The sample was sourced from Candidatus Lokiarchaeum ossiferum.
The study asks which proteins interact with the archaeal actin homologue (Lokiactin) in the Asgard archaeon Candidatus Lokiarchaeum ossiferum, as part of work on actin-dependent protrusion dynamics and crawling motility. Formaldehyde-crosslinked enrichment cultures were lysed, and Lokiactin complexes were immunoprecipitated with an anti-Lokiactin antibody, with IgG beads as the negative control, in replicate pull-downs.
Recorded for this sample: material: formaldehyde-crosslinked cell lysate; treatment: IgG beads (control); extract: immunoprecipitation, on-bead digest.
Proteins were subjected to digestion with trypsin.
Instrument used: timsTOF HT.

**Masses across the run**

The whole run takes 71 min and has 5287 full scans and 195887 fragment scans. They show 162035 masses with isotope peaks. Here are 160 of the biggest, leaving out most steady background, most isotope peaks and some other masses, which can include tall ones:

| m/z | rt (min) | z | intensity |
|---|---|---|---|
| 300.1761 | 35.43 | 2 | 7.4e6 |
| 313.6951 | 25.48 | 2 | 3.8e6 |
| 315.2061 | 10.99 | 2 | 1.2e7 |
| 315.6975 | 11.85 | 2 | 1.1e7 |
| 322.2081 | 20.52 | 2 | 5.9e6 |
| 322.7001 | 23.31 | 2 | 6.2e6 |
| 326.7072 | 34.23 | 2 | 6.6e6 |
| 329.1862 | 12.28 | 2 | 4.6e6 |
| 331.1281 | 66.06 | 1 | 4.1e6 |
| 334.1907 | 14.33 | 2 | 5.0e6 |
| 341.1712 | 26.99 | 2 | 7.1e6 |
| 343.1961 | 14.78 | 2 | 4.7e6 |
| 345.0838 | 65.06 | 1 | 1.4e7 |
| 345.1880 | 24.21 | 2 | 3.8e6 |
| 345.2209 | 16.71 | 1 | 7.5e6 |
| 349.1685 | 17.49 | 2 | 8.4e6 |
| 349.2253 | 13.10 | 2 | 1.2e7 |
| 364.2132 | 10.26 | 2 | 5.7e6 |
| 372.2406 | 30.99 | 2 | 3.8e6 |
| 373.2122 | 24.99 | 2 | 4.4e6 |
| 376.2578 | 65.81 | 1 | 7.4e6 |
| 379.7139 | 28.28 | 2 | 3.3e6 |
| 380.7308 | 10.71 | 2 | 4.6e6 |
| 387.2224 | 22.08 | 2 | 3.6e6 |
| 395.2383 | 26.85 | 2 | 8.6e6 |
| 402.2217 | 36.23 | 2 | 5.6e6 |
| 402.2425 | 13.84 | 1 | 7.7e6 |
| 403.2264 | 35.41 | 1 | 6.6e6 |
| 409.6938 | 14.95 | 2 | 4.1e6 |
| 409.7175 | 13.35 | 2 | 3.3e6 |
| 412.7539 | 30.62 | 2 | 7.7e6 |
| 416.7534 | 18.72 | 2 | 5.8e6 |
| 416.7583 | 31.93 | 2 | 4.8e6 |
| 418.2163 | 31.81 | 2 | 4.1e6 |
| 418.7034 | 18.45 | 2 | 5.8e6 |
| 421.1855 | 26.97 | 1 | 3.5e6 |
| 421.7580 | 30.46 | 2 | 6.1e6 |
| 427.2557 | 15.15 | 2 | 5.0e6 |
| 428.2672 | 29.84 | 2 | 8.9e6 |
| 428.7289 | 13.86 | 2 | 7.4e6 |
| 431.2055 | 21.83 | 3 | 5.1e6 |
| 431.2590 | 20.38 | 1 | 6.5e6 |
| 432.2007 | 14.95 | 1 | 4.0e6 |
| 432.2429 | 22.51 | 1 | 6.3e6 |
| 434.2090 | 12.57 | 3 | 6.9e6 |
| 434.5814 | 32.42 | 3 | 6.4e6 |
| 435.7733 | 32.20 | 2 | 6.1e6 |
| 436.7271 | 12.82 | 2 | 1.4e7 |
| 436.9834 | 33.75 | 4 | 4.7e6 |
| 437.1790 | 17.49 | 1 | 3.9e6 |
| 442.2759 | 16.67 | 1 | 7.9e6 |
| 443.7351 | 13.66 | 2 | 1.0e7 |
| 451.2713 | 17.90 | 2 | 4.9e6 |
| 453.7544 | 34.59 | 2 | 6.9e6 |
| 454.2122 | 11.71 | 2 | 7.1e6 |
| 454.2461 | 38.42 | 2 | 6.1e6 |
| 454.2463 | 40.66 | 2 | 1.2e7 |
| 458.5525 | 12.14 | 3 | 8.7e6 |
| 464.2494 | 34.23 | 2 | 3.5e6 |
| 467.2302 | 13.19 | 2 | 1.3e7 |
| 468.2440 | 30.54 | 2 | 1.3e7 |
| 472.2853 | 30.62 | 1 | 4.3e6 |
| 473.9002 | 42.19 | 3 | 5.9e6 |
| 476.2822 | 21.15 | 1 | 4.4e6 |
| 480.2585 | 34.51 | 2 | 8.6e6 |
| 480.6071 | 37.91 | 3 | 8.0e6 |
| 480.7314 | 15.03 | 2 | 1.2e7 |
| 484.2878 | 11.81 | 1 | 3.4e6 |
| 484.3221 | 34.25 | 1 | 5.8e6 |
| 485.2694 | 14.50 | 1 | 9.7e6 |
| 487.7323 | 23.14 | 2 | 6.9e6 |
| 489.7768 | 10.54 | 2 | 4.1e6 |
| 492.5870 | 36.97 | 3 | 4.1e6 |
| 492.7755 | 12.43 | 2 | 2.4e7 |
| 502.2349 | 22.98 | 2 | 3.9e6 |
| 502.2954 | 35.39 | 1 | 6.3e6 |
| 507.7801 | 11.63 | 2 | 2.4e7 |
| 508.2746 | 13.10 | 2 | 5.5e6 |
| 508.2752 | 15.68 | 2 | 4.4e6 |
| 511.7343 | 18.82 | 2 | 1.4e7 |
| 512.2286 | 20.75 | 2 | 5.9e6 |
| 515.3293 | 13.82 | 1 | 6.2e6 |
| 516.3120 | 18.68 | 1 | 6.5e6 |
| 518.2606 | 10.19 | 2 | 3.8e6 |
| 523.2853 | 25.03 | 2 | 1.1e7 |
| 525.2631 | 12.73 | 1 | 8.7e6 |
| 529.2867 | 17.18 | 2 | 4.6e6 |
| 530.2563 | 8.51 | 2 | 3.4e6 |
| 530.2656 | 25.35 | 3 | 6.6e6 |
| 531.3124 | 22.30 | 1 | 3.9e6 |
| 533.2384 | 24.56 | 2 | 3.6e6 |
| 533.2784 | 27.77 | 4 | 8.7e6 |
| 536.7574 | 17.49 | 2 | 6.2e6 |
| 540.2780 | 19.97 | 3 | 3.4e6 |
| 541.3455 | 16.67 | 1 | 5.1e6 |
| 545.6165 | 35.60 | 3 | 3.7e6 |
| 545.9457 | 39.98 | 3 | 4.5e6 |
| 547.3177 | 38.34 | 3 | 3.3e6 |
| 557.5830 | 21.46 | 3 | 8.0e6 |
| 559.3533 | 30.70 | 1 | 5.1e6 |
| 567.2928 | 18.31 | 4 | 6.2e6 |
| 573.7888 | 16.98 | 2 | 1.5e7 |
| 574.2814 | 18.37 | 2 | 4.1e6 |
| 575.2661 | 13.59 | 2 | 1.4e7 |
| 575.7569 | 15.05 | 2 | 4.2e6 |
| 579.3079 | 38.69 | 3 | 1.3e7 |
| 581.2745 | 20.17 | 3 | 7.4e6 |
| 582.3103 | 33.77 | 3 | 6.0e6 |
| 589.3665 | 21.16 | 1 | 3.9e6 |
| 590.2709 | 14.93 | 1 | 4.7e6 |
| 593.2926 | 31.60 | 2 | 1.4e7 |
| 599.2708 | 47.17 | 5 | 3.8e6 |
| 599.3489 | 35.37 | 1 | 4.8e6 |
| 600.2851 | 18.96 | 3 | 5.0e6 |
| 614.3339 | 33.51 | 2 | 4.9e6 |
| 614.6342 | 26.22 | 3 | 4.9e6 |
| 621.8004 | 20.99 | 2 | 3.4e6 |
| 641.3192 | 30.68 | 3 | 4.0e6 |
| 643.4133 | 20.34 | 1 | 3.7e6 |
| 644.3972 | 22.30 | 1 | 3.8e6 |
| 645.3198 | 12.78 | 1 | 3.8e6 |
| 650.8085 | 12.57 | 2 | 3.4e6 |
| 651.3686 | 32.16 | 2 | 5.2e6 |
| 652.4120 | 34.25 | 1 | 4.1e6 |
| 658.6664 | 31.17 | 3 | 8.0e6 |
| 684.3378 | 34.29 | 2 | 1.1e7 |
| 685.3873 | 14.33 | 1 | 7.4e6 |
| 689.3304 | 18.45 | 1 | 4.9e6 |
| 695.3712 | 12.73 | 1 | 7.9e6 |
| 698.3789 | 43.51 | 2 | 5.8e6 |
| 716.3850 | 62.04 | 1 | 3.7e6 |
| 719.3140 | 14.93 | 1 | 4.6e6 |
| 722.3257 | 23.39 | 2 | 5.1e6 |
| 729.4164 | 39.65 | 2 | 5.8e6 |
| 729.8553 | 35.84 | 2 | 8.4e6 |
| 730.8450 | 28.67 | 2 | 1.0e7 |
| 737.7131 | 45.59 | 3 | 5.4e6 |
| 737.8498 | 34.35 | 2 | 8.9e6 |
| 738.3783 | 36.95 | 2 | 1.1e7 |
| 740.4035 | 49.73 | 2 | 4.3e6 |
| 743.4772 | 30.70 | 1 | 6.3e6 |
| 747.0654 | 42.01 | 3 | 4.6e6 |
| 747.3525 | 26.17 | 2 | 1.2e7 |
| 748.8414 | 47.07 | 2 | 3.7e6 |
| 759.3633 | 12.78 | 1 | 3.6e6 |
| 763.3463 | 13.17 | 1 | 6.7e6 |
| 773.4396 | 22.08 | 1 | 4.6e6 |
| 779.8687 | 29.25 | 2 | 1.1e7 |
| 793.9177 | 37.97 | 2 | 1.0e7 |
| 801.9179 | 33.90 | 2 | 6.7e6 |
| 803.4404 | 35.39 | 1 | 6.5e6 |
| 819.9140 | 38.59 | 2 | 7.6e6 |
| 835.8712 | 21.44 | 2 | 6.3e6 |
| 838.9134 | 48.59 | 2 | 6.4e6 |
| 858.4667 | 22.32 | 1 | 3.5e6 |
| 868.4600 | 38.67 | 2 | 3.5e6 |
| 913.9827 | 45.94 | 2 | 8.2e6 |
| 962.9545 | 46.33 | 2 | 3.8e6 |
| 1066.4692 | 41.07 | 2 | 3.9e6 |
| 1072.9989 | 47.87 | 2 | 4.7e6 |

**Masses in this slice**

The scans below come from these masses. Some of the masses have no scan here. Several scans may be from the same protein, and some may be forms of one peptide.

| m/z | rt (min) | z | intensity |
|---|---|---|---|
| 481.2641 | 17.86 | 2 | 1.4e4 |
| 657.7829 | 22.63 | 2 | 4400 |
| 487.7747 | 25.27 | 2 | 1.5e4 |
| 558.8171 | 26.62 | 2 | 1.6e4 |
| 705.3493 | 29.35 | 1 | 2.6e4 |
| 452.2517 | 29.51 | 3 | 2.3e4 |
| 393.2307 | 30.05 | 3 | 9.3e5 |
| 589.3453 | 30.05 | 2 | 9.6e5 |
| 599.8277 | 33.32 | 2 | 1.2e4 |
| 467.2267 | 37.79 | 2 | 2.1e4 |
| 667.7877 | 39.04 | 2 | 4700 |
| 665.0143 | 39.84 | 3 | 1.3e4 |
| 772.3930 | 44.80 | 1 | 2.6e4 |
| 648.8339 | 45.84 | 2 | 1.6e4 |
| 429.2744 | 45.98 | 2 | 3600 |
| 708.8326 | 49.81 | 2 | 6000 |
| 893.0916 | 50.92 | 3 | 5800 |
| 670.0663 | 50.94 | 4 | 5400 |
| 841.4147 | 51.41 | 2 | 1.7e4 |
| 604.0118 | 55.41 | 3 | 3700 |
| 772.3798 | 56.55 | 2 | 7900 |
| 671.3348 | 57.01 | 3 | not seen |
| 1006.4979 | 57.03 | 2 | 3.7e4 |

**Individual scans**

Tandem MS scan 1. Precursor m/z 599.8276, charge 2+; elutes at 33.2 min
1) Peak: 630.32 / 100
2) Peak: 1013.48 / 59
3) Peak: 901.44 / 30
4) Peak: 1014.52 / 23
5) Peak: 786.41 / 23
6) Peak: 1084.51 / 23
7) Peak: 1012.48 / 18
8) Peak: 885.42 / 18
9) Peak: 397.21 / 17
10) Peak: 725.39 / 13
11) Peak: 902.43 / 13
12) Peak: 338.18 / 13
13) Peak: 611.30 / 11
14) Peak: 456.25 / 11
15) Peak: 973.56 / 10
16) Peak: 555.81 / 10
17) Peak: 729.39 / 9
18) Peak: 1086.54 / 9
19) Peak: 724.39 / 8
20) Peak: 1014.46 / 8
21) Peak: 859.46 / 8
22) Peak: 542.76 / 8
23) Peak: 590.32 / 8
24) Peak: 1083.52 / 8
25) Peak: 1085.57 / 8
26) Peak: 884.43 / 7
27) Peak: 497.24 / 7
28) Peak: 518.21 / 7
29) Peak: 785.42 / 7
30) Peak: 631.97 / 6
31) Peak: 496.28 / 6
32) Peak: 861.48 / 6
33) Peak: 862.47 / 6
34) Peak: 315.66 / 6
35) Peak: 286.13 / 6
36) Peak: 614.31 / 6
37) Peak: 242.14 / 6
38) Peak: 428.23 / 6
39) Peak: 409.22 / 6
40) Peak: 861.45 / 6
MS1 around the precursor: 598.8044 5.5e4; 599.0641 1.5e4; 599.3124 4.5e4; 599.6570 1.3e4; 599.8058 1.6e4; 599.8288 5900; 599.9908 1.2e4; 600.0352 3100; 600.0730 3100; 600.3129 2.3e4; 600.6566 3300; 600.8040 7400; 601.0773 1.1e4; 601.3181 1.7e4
Fragment assignments: y5 2+ 315.66 | y5 630.32 | y6 729.39 | y7 786.41 | y8-NH3 884.43 | y8 901.44 | y9 1014.52 | y10 1085.57
Candidate sequences:
- IALDGVPQETR (99%)

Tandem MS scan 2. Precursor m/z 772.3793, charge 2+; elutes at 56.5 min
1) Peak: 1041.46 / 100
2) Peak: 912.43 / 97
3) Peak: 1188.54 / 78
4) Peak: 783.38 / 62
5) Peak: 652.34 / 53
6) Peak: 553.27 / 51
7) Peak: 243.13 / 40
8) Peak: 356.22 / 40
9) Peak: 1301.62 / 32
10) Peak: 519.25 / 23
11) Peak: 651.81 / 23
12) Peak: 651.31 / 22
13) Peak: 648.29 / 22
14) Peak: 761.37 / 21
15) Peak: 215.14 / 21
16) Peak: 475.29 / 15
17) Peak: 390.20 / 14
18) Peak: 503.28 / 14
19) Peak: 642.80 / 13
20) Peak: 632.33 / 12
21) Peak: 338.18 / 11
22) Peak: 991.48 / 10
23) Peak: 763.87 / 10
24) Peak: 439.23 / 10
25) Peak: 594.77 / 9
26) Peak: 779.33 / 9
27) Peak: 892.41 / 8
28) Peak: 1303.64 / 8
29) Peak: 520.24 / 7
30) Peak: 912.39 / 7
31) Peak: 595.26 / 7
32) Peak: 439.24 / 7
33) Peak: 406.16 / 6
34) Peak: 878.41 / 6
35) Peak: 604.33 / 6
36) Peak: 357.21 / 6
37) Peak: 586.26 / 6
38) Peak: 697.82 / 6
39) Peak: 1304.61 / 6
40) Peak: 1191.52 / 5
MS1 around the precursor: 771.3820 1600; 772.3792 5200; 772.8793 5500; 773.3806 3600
Fragment assignments: a2 215.14 | b2 243.13 | y2 338.18 | b3 356.22 | int. EIF 390.20 | int. FEE 406.16 | y3 439.23 | a4 475.29 | b4 503.28 | int. EIFE 519.25 | y4 553.27 | y9-NH3 2+ 586.26 | y9 2+ 594.77 | a5 604.33 | b5 632.33 | y10-NH3 2+ 642.80 | y10 2+ 651.31 | y10 2+ iso1 651.81 | y5 652.34 | b6 761.37 | prec-NH3 2+ 763.87 | y6 783.38 | b7 892.41 | y7 912.43 | b8 991.48 | y8 1041.46 | y9 1188.54 | y10 1301.62
Candidate sequences:
- LEIFEEMVNTYR (99%)

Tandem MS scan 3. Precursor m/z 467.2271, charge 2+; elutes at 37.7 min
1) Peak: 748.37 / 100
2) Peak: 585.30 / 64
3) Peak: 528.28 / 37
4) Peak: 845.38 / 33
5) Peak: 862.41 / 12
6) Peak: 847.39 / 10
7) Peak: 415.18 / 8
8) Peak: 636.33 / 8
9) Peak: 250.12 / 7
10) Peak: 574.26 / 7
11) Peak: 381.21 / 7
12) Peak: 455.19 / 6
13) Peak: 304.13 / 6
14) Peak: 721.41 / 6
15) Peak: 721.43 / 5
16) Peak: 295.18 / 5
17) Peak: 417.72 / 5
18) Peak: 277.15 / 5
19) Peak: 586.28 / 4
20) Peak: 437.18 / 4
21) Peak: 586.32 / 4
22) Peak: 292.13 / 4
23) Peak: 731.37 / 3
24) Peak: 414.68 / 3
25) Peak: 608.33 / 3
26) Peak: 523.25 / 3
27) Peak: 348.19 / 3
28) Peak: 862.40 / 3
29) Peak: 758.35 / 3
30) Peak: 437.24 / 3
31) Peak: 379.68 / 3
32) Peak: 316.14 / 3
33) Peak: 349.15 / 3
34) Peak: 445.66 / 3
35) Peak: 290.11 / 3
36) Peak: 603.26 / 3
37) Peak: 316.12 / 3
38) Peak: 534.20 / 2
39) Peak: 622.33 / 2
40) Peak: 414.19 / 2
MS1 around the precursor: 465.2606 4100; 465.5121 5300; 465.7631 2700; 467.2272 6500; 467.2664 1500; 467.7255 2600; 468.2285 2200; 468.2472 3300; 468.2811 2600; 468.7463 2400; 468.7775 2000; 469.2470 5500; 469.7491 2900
Fragment assignments: y2-NH3 277.15 | int. GFS 292.13 | b3 349.15 | y3 381.21 | int. YGFS 455.19 | y4 528.28 | y5 585.30 | y6 748.37 | y7-NH3 845.38 | y7 862.41
Candidate sequences:
- ANYGFSFK (99%)

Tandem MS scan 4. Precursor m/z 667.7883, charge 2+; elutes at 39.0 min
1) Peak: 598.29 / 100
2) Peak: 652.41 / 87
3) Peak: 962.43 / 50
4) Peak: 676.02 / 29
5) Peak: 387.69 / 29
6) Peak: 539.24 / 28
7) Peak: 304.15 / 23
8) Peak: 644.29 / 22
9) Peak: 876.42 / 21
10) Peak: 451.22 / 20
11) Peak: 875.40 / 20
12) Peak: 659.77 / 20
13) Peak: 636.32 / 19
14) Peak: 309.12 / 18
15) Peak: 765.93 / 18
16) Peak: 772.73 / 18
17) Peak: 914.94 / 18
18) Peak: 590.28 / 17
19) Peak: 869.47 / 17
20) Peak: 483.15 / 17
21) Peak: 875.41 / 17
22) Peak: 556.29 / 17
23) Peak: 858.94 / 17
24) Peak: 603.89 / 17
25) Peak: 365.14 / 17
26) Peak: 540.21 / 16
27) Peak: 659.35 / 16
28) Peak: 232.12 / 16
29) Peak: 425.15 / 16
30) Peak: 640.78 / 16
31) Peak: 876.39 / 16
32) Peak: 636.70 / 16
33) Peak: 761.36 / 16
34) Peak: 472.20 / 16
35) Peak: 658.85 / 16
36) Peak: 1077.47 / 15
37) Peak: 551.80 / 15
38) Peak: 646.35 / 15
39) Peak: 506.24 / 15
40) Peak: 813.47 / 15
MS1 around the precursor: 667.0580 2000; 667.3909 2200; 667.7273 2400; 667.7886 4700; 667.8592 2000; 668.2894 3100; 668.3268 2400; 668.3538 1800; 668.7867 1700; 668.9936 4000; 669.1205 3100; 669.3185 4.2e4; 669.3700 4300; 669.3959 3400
Fragment assignments: int. SNY 365.14 | y3 451.22 | y8 2+ 539.24 | y4 598.29 | y5 761.36 | y6 875.40 | y7 962.43 | y8 1077.47
Candidate sequences:
- EGADSNYFFER (95%)

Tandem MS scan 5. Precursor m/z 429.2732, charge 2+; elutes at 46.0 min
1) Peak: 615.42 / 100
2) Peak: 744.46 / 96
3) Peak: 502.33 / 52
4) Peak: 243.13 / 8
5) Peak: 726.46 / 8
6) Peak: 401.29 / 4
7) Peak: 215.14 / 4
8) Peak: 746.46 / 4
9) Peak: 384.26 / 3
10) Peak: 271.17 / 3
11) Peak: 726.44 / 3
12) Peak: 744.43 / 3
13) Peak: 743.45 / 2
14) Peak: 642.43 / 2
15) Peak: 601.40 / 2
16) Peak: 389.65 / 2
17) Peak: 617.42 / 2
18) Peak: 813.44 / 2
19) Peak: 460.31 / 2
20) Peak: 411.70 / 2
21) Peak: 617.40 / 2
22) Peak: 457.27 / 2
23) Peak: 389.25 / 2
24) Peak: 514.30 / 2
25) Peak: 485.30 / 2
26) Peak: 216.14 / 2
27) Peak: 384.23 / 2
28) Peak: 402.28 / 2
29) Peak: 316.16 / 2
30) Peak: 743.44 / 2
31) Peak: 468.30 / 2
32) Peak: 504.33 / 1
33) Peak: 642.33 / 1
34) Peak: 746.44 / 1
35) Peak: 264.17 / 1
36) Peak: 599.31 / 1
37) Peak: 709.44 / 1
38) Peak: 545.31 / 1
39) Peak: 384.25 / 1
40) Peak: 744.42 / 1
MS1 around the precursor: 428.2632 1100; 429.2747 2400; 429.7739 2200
Fragment assignments: a2 215.14 | b2 243.13 | y3-NH3 384.26 | y3 401.29 | b4 457.27 | y4-NH3 485.30 | y4 502.33 | y5 615.42 | y6 744.46
Candidate sequences:
- IEITIIR (95%)

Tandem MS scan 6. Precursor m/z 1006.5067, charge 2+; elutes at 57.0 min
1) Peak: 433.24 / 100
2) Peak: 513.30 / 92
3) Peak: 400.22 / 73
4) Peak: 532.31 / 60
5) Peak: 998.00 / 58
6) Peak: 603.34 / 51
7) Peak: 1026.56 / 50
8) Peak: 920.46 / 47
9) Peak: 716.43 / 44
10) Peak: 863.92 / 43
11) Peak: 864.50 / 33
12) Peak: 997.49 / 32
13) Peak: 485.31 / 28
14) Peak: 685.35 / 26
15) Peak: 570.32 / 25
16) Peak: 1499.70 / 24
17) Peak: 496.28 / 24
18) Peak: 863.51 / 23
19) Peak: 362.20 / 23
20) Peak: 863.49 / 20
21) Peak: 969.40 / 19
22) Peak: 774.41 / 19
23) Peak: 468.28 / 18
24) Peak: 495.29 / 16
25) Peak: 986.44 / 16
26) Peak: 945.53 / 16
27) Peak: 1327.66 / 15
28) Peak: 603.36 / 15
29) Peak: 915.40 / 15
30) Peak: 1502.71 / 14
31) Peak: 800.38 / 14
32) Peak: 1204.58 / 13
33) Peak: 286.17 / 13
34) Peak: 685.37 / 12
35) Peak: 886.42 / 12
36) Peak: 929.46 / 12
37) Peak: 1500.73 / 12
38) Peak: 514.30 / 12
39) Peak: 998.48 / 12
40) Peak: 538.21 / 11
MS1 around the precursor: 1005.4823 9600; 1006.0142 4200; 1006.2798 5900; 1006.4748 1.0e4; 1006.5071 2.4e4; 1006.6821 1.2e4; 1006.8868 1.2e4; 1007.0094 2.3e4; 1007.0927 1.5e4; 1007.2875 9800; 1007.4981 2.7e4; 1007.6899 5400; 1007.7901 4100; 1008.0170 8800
Fragment assignments: b3 286.17 | y3 362.20 | b4 400.22 | y4 433.24 | a5 485.31 | b5-H2O 495.29 | b5-NH3 496.28 | b5 513.30 | y5-H2O 514.30 | y5 532.31 | b6 570.32 | y6 603.34 | b7 685.35 | y7 716.43 | b8 800.38 | y8 863.49 | y16 2+ 863.92 | b9 915.40 | y17 2+ 920.46 | b10-NH3 969.40 | b10 986.44 | prec-H2O 2+ 997.49 | prec-NH3 2+ 998.00 | y9 1026.56 | y12 1327.66 | y14 1499.70
Candidate sequences:
- TALNLGDDDAYFLAVASQK (99%)

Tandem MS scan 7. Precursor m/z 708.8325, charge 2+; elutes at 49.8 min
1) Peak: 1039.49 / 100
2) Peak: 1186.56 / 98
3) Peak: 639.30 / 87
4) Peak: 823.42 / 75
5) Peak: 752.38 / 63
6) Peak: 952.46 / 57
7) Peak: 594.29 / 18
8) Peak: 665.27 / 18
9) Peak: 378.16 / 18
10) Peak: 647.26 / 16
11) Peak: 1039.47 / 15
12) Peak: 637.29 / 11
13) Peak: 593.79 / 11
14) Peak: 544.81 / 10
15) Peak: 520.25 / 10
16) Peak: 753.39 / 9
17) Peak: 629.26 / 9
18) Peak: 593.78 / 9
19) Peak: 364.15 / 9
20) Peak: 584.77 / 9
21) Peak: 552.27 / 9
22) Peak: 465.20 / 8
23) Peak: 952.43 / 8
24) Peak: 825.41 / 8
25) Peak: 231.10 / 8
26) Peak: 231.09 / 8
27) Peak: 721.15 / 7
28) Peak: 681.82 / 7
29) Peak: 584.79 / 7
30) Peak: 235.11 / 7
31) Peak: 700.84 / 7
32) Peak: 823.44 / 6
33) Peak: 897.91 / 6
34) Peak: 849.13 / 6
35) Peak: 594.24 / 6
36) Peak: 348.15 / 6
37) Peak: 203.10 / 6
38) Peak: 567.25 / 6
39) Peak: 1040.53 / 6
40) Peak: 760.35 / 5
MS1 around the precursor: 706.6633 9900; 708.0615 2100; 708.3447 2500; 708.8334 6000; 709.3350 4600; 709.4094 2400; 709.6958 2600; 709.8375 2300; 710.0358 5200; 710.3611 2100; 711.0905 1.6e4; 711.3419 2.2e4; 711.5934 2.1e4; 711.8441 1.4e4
Fragment assignments: a2 203.10 | b2 231.10 | int. EFS 364.15 | b3 378.16 | b4 465.20 | y9 2+ 520.25 | y4 552.27 | y10-H2O 2+ 584.77 | y10 2+ 593.78 | b5 594.24 | y5 639.30 | b6-H2O 647.26 | b6 665.27 | y6 752.38 | b7-H2O 760.35 | y7 823.42 | y8 952.46 | y9 1039.49 | y10 1186.56
Candidate sequences:
- TEFSEALSEFEK (99%)

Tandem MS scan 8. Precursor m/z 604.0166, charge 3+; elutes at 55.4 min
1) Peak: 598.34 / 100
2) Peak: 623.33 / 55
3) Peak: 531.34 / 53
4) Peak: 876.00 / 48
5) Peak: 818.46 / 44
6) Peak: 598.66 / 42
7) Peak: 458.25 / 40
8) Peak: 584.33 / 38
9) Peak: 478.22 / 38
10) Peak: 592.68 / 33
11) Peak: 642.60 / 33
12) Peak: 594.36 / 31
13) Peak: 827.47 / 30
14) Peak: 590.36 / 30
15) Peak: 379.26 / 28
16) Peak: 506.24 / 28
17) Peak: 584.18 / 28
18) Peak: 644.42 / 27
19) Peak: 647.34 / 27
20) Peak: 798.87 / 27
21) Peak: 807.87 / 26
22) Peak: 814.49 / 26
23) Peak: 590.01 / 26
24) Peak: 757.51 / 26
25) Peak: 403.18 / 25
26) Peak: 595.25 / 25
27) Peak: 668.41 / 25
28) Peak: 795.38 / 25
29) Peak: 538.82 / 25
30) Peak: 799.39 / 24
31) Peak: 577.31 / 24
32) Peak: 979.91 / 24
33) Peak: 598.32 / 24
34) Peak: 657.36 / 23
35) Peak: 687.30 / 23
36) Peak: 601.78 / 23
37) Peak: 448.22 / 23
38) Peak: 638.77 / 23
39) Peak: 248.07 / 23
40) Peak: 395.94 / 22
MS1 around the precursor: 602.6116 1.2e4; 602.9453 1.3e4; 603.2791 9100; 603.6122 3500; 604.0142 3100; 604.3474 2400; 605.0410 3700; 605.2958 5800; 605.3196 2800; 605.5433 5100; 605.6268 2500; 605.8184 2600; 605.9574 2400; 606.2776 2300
Fragment assignments: y6 2+ 379.26 | b4-H2O 458.25 | y4 531.34 | y10 2+ 594.36 | prec-NH3 3+ 598.34 | b5 623.33 | y5 644.42 | y6 757.51 | b14 2+ 818.46 | y14 2+ 827.47
Candidate sequences:
- RAFTFLESTLISLRR (90%)

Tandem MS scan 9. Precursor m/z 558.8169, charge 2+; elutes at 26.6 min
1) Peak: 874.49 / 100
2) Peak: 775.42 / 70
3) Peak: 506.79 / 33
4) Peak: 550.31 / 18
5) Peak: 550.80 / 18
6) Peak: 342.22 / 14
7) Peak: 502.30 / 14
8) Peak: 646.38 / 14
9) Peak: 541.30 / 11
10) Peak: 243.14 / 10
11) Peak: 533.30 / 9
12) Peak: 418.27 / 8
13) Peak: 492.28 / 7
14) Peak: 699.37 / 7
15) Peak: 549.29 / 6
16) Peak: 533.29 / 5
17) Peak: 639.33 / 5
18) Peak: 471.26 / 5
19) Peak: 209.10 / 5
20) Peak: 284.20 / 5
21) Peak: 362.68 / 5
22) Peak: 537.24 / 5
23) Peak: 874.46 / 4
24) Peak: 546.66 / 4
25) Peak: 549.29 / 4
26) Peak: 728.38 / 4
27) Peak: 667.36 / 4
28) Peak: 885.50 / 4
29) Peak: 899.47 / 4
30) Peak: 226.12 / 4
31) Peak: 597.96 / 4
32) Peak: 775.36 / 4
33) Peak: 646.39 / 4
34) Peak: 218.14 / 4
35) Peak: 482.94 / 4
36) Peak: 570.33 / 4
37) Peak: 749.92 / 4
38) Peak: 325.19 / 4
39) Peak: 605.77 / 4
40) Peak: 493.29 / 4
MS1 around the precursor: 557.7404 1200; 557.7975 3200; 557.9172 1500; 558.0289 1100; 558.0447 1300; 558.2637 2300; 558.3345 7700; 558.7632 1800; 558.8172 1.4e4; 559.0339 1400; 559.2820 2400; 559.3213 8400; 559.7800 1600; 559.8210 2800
Fragment assignments: b2-NH3 226.12 | b2 243.14 | b3-NH3 325.19 | b3 342.22 | y4 418.27 | b4 471.26 | y9-NH3 2+ 493.29 | y5 533.30 | prec-NH3 2+ 550.31 | y6 646.38 | b6 699.37 | y7 775.42 | y8 874.49 | b8 899.47
Candidate sequences:
- NKVEIDSLAK (99%)

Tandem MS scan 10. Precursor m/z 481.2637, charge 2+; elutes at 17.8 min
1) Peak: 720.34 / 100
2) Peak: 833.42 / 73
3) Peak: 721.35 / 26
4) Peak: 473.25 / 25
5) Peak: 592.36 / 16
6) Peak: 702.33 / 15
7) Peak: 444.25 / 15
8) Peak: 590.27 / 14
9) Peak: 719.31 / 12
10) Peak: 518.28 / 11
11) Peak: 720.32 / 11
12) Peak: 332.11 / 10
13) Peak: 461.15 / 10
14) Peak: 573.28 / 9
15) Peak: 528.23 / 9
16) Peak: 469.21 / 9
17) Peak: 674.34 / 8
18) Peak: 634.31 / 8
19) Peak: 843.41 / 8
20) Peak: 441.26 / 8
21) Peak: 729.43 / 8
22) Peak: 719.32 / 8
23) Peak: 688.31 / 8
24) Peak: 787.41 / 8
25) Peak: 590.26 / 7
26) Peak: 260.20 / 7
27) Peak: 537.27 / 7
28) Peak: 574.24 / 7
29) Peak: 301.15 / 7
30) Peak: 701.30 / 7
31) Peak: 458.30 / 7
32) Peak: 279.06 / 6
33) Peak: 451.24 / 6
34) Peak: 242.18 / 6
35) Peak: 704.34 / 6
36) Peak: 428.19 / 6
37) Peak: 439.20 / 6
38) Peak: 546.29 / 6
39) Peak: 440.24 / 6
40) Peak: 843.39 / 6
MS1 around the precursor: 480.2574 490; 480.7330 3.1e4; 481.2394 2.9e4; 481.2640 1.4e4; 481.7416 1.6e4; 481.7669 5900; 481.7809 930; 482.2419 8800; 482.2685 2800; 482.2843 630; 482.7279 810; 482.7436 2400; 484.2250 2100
Fragment assignments: y2 260.20 | int. SDE 332.11 | b4 444.25 | int. SDEE 461.15 | y4 518.28 | b5 573.28 | a6 674.34 | b6 702.33 | y6 720.34 | y7 833.42
Candidate sequences:
- KISDEELK (99%)

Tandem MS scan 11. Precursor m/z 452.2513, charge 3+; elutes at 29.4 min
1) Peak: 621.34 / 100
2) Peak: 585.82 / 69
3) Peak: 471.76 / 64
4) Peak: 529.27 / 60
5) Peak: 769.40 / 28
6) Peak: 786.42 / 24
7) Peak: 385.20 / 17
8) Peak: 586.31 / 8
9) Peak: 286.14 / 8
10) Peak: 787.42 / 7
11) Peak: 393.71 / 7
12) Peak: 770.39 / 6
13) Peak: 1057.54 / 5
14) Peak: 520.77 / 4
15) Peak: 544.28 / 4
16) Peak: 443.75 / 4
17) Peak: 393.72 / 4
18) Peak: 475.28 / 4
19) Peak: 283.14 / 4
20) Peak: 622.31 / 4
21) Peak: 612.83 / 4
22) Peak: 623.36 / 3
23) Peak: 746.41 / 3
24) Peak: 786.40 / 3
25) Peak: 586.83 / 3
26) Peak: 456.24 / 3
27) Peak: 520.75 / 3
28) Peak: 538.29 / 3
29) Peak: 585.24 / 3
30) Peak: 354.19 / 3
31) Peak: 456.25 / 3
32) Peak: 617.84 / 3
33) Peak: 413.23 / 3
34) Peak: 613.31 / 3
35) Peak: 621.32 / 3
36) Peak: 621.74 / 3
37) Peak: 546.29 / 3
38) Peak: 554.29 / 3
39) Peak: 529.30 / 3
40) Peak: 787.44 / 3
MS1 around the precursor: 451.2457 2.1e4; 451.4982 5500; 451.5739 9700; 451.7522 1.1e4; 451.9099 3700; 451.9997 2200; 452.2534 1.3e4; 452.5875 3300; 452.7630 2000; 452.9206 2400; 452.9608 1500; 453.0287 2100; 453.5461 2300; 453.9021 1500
Relative to scan 1, the neutral mass is about 156.09 Da heavier. Shifted by that mass, divided by the ion's charge: that scan's y5 to 786.42 (y6 here), y5 2+ to 393.71 (y6 2+ here), y8 to 1057.54 (y9 here).
Fragment assignments: y6-NH3 2+ 385.20 | y6 2+ 393.71 | b4 413.23 | y8 2+ 471.76 | y9 2+ 529.27 | y4-NH3 544.28 | y10 2+ 585.82 | y11-NH3 2+ 612.83 | y11 2+ 621.34 | y6-NH3 769.40 | y6 786.42 | y9 1057.54
Candidate sequences:
- IALDGVPQETRR (90%)

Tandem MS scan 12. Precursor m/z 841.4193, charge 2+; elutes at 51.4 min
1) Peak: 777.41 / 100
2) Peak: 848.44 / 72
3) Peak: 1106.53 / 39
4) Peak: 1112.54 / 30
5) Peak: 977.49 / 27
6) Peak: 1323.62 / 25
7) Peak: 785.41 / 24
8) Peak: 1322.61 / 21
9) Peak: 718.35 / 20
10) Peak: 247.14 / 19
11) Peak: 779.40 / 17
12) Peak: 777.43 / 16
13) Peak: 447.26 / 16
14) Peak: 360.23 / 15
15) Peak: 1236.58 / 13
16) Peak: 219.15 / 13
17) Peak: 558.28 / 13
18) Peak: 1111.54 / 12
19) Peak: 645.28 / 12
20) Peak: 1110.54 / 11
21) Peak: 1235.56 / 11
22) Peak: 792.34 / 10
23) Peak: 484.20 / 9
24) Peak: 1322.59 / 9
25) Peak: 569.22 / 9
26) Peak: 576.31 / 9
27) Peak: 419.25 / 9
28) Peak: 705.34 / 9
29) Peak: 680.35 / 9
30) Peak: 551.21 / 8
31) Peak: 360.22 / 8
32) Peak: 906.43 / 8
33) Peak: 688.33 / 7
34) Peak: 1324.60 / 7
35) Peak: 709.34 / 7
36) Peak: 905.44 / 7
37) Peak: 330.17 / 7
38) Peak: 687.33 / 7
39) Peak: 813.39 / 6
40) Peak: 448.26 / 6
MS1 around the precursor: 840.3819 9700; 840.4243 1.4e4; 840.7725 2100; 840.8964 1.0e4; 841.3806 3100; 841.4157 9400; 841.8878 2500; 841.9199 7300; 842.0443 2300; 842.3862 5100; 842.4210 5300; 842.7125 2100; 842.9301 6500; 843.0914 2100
Fragment assignments: a2 219.15 | b2 247.14 | int. ISE 330.17 | b3 360.23 | y3 419.25 | b4 447.26 | b5-H2O 558.28 | b5 576.31 | y5 680.35 | b6-H2O 687.33 | b6 705.34 | y12-H2O 2+ 709.34 | y12 2+ 718.35 | y6 777.41 | y7 848.44 | b8 905.44 | y8 977.49 | y9 1106.53 | y10 1235.56 | y11 1322.61 | y11 iso1 1323.62
Candidate sequences:
- VFISEEEAPNFIMR (99%)

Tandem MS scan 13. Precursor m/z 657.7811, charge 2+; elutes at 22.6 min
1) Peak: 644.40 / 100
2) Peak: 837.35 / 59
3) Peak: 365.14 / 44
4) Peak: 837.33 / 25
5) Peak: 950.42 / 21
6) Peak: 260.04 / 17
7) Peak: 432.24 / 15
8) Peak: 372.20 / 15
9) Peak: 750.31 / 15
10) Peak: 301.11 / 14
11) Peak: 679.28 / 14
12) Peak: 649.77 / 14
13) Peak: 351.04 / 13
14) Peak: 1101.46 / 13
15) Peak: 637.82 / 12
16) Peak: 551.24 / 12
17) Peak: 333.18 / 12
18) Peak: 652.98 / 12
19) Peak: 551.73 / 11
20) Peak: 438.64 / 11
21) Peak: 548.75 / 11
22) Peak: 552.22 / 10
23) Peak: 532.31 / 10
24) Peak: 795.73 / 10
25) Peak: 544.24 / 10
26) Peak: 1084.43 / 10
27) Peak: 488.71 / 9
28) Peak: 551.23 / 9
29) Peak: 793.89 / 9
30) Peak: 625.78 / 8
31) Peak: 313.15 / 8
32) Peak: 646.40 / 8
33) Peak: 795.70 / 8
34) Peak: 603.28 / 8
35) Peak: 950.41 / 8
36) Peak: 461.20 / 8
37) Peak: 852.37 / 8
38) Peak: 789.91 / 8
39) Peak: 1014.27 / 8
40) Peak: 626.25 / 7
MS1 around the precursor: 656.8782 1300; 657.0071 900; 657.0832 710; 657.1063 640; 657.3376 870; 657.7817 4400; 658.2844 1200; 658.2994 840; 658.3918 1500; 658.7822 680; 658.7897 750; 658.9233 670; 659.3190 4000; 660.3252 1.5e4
Fragment assignments: b3 365.14 | b4-NH3 461.20 | y5 679.28 | y6 750.31 | y7 837.35 | y8 950.42
Candidate sequences:
- NSYLSAQC(+57.02)EDK (90%)

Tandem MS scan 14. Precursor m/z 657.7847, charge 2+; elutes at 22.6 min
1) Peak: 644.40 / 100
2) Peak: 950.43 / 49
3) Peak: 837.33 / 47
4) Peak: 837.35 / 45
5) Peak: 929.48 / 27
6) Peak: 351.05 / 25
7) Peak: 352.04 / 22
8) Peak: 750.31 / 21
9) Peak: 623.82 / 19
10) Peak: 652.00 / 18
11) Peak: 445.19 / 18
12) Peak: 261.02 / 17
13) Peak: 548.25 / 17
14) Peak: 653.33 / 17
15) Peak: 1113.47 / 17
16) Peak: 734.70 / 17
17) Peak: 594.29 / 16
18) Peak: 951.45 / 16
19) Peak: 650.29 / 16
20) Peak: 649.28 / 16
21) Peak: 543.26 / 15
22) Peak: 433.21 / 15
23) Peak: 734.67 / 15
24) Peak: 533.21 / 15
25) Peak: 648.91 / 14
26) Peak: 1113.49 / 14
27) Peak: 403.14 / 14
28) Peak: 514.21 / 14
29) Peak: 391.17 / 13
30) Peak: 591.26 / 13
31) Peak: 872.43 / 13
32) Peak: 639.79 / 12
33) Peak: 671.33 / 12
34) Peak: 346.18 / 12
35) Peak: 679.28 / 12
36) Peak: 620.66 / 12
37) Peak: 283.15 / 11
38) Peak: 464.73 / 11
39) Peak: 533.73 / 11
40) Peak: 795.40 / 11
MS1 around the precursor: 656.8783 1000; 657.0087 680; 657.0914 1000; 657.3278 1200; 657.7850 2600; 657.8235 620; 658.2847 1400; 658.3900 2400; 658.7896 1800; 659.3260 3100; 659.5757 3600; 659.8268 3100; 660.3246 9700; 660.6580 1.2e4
The same precursor as scan 13 and at about the same time. The peaks in common include scan 13's y5, y6, y7 and y8.
Fragment assignments: y4-H2O 533.21 | y9-H2O 2+ 548.25 | prec-NH3 2+ 649.28 | y5 679.28 | y6 750.31 | y7 837.33 | y8 950.43 | y9 1113.49
Candidate sequences:
- NSYLSAQC(+57.02)EDK (99%)

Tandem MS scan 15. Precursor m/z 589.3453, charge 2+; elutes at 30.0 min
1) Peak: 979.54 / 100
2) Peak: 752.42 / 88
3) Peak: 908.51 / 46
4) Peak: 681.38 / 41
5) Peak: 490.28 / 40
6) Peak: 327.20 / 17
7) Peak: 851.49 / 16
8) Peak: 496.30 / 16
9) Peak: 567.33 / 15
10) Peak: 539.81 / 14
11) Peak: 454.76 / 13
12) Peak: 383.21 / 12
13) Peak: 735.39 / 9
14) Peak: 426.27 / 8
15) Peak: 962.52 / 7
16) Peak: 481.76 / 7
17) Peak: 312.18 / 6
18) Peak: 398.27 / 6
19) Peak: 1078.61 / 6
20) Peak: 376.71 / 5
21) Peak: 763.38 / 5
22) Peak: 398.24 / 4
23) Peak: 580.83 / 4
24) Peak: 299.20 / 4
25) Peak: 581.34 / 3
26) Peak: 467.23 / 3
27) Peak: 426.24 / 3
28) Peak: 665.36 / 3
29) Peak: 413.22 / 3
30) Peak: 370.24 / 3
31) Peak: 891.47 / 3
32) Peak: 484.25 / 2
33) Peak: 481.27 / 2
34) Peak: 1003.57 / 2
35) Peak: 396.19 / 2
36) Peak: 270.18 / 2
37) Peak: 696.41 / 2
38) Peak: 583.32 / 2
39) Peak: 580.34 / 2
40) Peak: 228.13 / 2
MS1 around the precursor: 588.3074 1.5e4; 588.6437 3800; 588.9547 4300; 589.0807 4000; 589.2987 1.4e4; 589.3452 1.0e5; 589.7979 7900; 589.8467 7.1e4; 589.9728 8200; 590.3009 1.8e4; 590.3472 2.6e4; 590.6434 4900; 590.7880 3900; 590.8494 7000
Fragment assignments: b3 270.18 | y2 312.18 | b4 327.20 | y7 2+ 376.71 | y3 383.21 | a5 398.27 | y8 2+ 426.24 | b5 426.27 | y9 2+ 454.76 | y10-NH3 2+ 481.76 | y10 2+ 490.28 | y4 496.30 | y11 2+ 539.81 | y5 567.33 | prec-H2O 2+ 580.34 | prec-NH3 2+ 580.83 | b8-NH3 665.36 | y6 681.38 | y7-NH3 735.39 | y7 752.42 | y8 851.49 | y9-NH3 891.47 | y9 908.51 | y10-NH3 962.52 | y10 979.54 | b11 1003.57 | y11 1078.61
Candidate sequences:
- VVAGVANALAHR (99%)

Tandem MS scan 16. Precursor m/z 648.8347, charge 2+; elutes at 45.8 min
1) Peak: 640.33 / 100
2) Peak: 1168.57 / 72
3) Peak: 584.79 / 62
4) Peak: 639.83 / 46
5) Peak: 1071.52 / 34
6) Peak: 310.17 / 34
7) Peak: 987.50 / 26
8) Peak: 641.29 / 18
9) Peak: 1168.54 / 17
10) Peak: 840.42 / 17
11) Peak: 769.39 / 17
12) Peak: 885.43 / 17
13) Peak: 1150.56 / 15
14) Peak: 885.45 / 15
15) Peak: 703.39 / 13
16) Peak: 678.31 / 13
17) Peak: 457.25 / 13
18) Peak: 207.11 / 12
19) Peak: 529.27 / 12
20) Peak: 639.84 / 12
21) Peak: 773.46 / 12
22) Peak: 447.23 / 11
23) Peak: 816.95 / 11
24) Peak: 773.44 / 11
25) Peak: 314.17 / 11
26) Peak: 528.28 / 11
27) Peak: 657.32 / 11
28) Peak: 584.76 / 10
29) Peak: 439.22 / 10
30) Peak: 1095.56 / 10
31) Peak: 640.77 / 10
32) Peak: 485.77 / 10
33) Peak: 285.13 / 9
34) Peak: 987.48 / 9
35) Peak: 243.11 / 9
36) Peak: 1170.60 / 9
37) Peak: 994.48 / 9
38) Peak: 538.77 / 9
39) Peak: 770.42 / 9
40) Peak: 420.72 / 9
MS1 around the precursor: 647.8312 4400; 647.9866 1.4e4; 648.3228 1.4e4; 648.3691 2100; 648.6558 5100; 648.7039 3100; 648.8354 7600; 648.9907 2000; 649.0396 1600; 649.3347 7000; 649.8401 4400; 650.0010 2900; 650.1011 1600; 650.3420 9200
Fragment assignments: y2 310.17 | int. IEA 314.17 | b7 2+ 420.72 | y3 457.25 | y4 528.28 | y9 2+ 584.79 | prec-H2O 2+ 639.83 | prec-NH3 2+ 640.33 | y5 657.32 | b6 769.39 | y6 770.42 | b7 840.42 | y7 885.43 | b8 987.50 | y8 1071.52 | b9 1150.56 | y9 1168.57
Candidate sequences:
- KPWDIEAFYK (99%)

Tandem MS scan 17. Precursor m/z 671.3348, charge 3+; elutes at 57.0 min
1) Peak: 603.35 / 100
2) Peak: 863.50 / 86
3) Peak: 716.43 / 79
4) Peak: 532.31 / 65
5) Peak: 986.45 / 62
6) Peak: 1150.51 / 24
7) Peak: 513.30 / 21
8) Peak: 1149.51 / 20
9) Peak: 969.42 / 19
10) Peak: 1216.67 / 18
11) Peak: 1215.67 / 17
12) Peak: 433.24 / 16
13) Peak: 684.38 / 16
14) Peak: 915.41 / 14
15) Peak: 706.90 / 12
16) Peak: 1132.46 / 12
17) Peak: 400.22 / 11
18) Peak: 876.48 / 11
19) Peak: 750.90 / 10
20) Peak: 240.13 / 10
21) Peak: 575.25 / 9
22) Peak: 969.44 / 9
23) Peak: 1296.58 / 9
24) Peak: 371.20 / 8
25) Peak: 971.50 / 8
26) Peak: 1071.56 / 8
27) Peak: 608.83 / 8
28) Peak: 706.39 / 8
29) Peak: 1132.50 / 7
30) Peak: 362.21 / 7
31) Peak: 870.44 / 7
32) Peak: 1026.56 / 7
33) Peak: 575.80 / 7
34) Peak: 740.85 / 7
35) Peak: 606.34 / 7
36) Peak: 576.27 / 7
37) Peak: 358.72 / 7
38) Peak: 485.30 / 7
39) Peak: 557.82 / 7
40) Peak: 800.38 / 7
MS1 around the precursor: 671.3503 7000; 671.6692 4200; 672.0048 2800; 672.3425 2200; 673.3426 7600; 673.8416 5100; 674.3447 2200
Same neutral mass as scan 6, in a different charge state and at about the same time. Shared peaks include that scan's b10, y3, y4, y5, y6, y7, y8 and y9.
Fragment assignments: y7 2+ 358.72 | y3 362.21 | b4 400.22 | y4 433.24 | b5 513.30 | y5 532.31 | y6 603.35 | y7 716.43 | b8 800.38 | y8 863.50 | b9 915.41 | b10-NH3 969.42 | b10 986.45 | y9 1026.56 | b11-NH3 1132.50 | b11 1149.51 | b11 iso1 1150.51 | b12 1296.58
Candidate sequences:
- TALNLGDDDAYFLAVASQK (99%)
Further peaks fit a co-eluting peptide: KNQIAEWTVISPVPELPVEEFKK (4+), giving b3 371.20 | y7 876.48 | b8 971.50 | y10 1215.67

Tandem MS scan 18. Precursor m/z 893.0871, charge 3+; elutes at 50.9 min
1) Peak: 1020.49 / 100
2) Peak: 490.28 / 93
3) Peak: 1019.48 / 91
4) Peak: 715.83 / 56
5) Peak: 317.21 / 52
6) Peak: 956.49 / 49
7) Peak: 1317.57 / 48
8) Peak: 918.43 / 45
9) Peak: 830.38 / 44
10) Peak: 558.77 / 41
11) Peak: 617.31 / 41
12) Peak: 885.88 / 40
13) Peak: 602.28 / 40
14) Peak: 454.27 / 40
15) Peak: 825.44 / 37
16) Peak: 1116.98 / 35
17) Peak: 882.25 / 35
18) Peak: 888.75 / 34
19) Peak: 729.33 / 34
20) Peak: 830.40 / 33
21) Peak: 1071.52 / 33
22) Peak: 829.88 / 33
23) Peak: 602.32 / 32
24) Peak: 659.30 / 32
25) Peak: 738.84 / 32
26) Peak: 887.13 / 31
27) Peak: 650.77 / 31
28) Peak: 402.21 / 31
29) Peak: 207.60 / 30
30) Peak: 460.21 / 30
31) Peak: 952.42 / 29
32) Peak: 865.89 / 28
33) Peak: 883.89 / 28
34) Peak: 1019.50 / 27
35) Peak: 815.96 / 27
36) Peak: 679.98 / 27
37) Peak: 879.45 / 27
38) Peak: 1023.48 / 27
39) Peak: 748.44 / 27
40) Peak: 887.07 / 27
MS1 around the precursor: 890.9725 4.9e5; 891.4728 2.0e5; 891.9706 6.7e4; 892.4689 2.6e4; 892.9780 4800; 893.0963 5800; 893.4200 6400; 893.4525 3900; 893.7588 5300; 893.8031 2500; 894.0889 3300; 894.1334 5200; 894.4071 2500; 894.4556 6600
Fragment assignments: b7 2+ 402.21 | y4 454.27 | b4 490.28 | b10 2+ 558.77 | y11-NH3 2+ 650.77 | y11 2+ 659.30 | y12 2+ 715.83 | b13-H2O 2+ 729.33 | y7 825.44 | y14 2+ 829.88 | y14 2+ iso1 830.38 | prec-H2O 3+ 887.07 | b8 918.43 | y8 956.49 | b9 1019.48 | b9 iso1 1020.49 | y9 1071.52 | y11 1317.57
Candidate sequences:
- GRLYPDTDTPMIDMDMEEIHGLK (99%)

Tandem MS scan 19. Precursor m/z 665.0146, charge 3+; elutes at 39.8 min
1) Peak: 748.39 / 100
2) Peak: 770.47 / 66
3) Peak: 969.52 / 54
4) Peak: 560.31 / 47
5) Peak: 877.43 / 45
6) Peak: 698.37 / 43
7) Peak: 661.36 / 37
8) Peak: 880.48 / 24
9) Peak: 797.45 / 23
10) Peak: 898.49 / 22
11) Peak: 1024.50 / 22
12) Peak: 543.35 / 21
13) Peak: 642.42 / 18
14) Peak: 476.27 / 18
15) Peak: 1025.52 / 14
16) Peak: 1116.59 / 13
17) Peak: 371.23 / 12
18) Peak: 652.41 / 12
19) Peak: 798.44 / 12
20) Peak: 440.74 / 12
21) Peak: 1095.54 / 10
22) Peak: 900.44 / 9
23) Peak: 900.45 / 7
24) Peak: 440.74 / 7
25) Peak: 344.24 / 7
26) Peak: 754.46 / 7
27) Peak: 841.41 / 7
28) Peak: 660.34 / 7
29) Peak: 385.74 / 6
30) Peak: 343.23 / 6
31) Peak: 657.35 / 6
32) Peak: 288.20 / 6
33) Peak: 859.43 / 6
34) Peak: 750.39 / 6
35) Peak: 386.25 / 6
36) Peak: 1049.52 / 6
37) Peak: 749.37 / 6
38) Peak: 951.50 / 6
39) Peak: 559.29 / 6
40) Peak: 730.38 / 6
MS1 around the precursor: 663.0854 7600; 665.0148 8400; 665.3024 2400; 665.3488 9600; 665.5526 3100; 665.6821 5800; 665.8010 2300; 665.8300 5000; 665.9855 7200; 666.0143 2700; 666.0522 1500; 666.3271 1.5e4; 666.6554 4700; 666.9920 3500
Fragment assignments: y2 288.20 | a3 343.23 | b3 371.23 | b8-H2O 2+ 440.74 | b9-H2O 2+ 476.27 | y5 560.31 | y6 661.36 | b6 698.37 | y7-H2O 730.38 | y7 748.39 | b7 797.45 | y8-H2O 859.43 | y8 877.43 | b8-H2O 880.48 | b8 898.49 | b9-H2O 951.50 | b9 969.52 | y9 1024.50 | y10 1095.54 | b10 1116.59
Candidate sequences:
- KIEPTEVTAFESTGTNIR (99%)

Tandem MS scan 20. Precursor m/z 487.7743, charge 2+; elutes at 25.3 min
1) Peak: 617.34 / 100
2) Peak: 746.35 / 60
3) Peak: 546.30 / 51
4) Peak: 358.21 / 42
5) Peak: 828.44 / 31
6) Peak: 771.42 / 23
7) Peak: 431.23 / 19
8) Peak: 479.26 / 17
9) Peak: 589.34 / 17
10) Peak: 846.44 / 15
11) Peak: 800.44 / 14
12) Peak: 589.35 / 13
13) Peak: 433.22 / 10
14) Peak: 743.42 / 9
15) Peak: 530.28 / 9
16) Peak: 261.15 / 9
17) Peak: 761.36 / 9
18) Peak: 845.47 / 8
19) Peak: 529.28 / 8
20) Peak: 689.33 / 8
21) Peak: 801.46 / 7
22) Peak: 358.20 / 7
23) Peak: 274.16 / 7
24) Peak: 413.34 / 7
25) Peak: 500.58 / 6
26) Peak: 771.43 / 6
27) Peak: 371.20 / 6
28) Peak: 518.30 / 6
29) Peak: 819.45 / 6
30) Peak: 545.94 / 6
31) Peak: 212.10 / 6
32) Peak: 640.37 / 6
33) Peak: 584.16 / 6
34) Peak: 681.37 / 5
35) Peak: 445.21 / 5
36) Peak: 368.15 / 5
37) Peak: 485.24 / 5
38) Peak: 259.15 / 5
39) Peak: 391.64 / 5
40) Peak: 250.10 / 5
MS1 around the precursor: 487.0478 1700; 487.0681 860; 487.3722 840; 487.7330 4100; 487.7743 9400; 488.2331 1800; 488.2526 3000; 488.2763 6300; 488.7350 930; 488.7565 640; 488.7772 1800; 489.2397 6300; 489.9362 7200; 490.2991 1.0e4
Fragment assignments: int. PGG 212.10 | y4 358.21 | b3 433.22 | prec-NH3 2+ 479.26 | b4-NH3 529.28 | b4 546.30 | a5 589.34 | b5 617.34 | a7 743.42 | b7 771.42 | y8-H2O 800.44 | b8 828.44
Candidate sequences:
- RFEIAPGGK (99%)

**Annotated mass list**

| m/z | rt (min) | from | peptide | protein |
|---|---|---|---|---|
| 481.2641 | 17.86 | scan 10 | KISDEELK | gatE |
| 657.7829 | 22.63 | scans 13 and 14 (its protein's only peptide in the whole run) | NSYLSAQC(+57.02)EDK | Helicase HerA central domain-containing protein (A0ABY6HWP3) (rests on one peptide) |
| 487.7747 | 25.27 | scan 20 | RFEIAPGGK | Cupin type-2 domain-containing protein (A0ABY6HZ91) |
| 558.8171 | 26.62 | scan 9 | NKVEIDSLAK | gatE |
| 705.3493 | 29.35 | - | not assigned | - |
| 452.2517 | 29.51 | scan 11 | IALDGVPQETRR | gatE |
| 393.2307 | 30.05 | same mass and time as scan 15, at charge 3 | VVAGVANALAHR | HBB of Bos taurus (or a close relative), a contaminant |
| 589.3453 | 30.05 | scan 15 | VVAGVANALAHR | HBB of Bos taurus (or a close relative), a contaminant |
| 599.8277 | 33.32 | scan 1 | IALDGVPQETR | gatE |
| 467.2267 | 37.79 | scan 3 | ANYGFSFK | gatE |
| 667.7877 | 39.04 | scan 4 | EGADSNYFFER | gatE |
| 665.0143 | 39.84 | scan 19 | KIEPTEVTAFESTGTNIR | Cupin type-2 domain-containing protein (A0ABY6HZ91) |
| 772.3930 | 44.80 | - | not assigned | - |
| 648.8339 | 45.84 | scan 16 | KPWDIEAFYK | gatE |
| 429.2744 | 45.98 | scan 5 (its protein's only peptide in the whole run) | IEITIIR | Phosphoglycerate mutase GpmB (A0ABY6HXS1) (rests on one peptide) |
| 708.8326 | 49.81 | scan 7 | TEFSEALSEFEK | gatE |
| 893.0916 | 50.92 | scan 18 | GRLYPDTDTPMIDMDMEEIHGLK | gatE |
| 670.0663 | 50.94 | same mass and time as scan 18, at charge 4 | GRLYPDTDTPMIDMDMEEIHGLK | gatE |
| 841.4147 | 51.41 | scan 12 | VFISEEEAPNFIMR | Cupin type-2 domain-containing protein (A0ABY6HZ91) |
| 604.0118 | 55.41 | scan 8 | RAFTFLESTLISLRR | gatE |
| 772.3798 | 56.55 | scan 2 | LEIFEEMVNTYR | gatE |
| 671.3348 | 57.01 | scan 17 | TALNLGDDDAYFLAVASQK | gatE |
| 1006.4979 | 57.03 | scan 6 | TALNLGDDDAYFLAVASQK | gatE |

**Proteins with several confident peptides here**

- Scans 1, 2, 3, 4, 6, 7, 8, 9, 10, 11, 16, 17 and 18: 12 peptides of Glutamyl-tRNA(Gln) amidotransferase subunit E (gatE, A0ABY6HRA0). These scans cover residues 368-378, 389-407, 422-433, 450-472, 478-495, 506-517, 522-546 and 592-611 of its 664 residues.
- Scans 12, 19 and 20: 3 peptides of Cupin type-2 domain-containing protein (NEF87_004169, A0ABY6HZ91). These scans cover residues 9-49 of its 115 residues.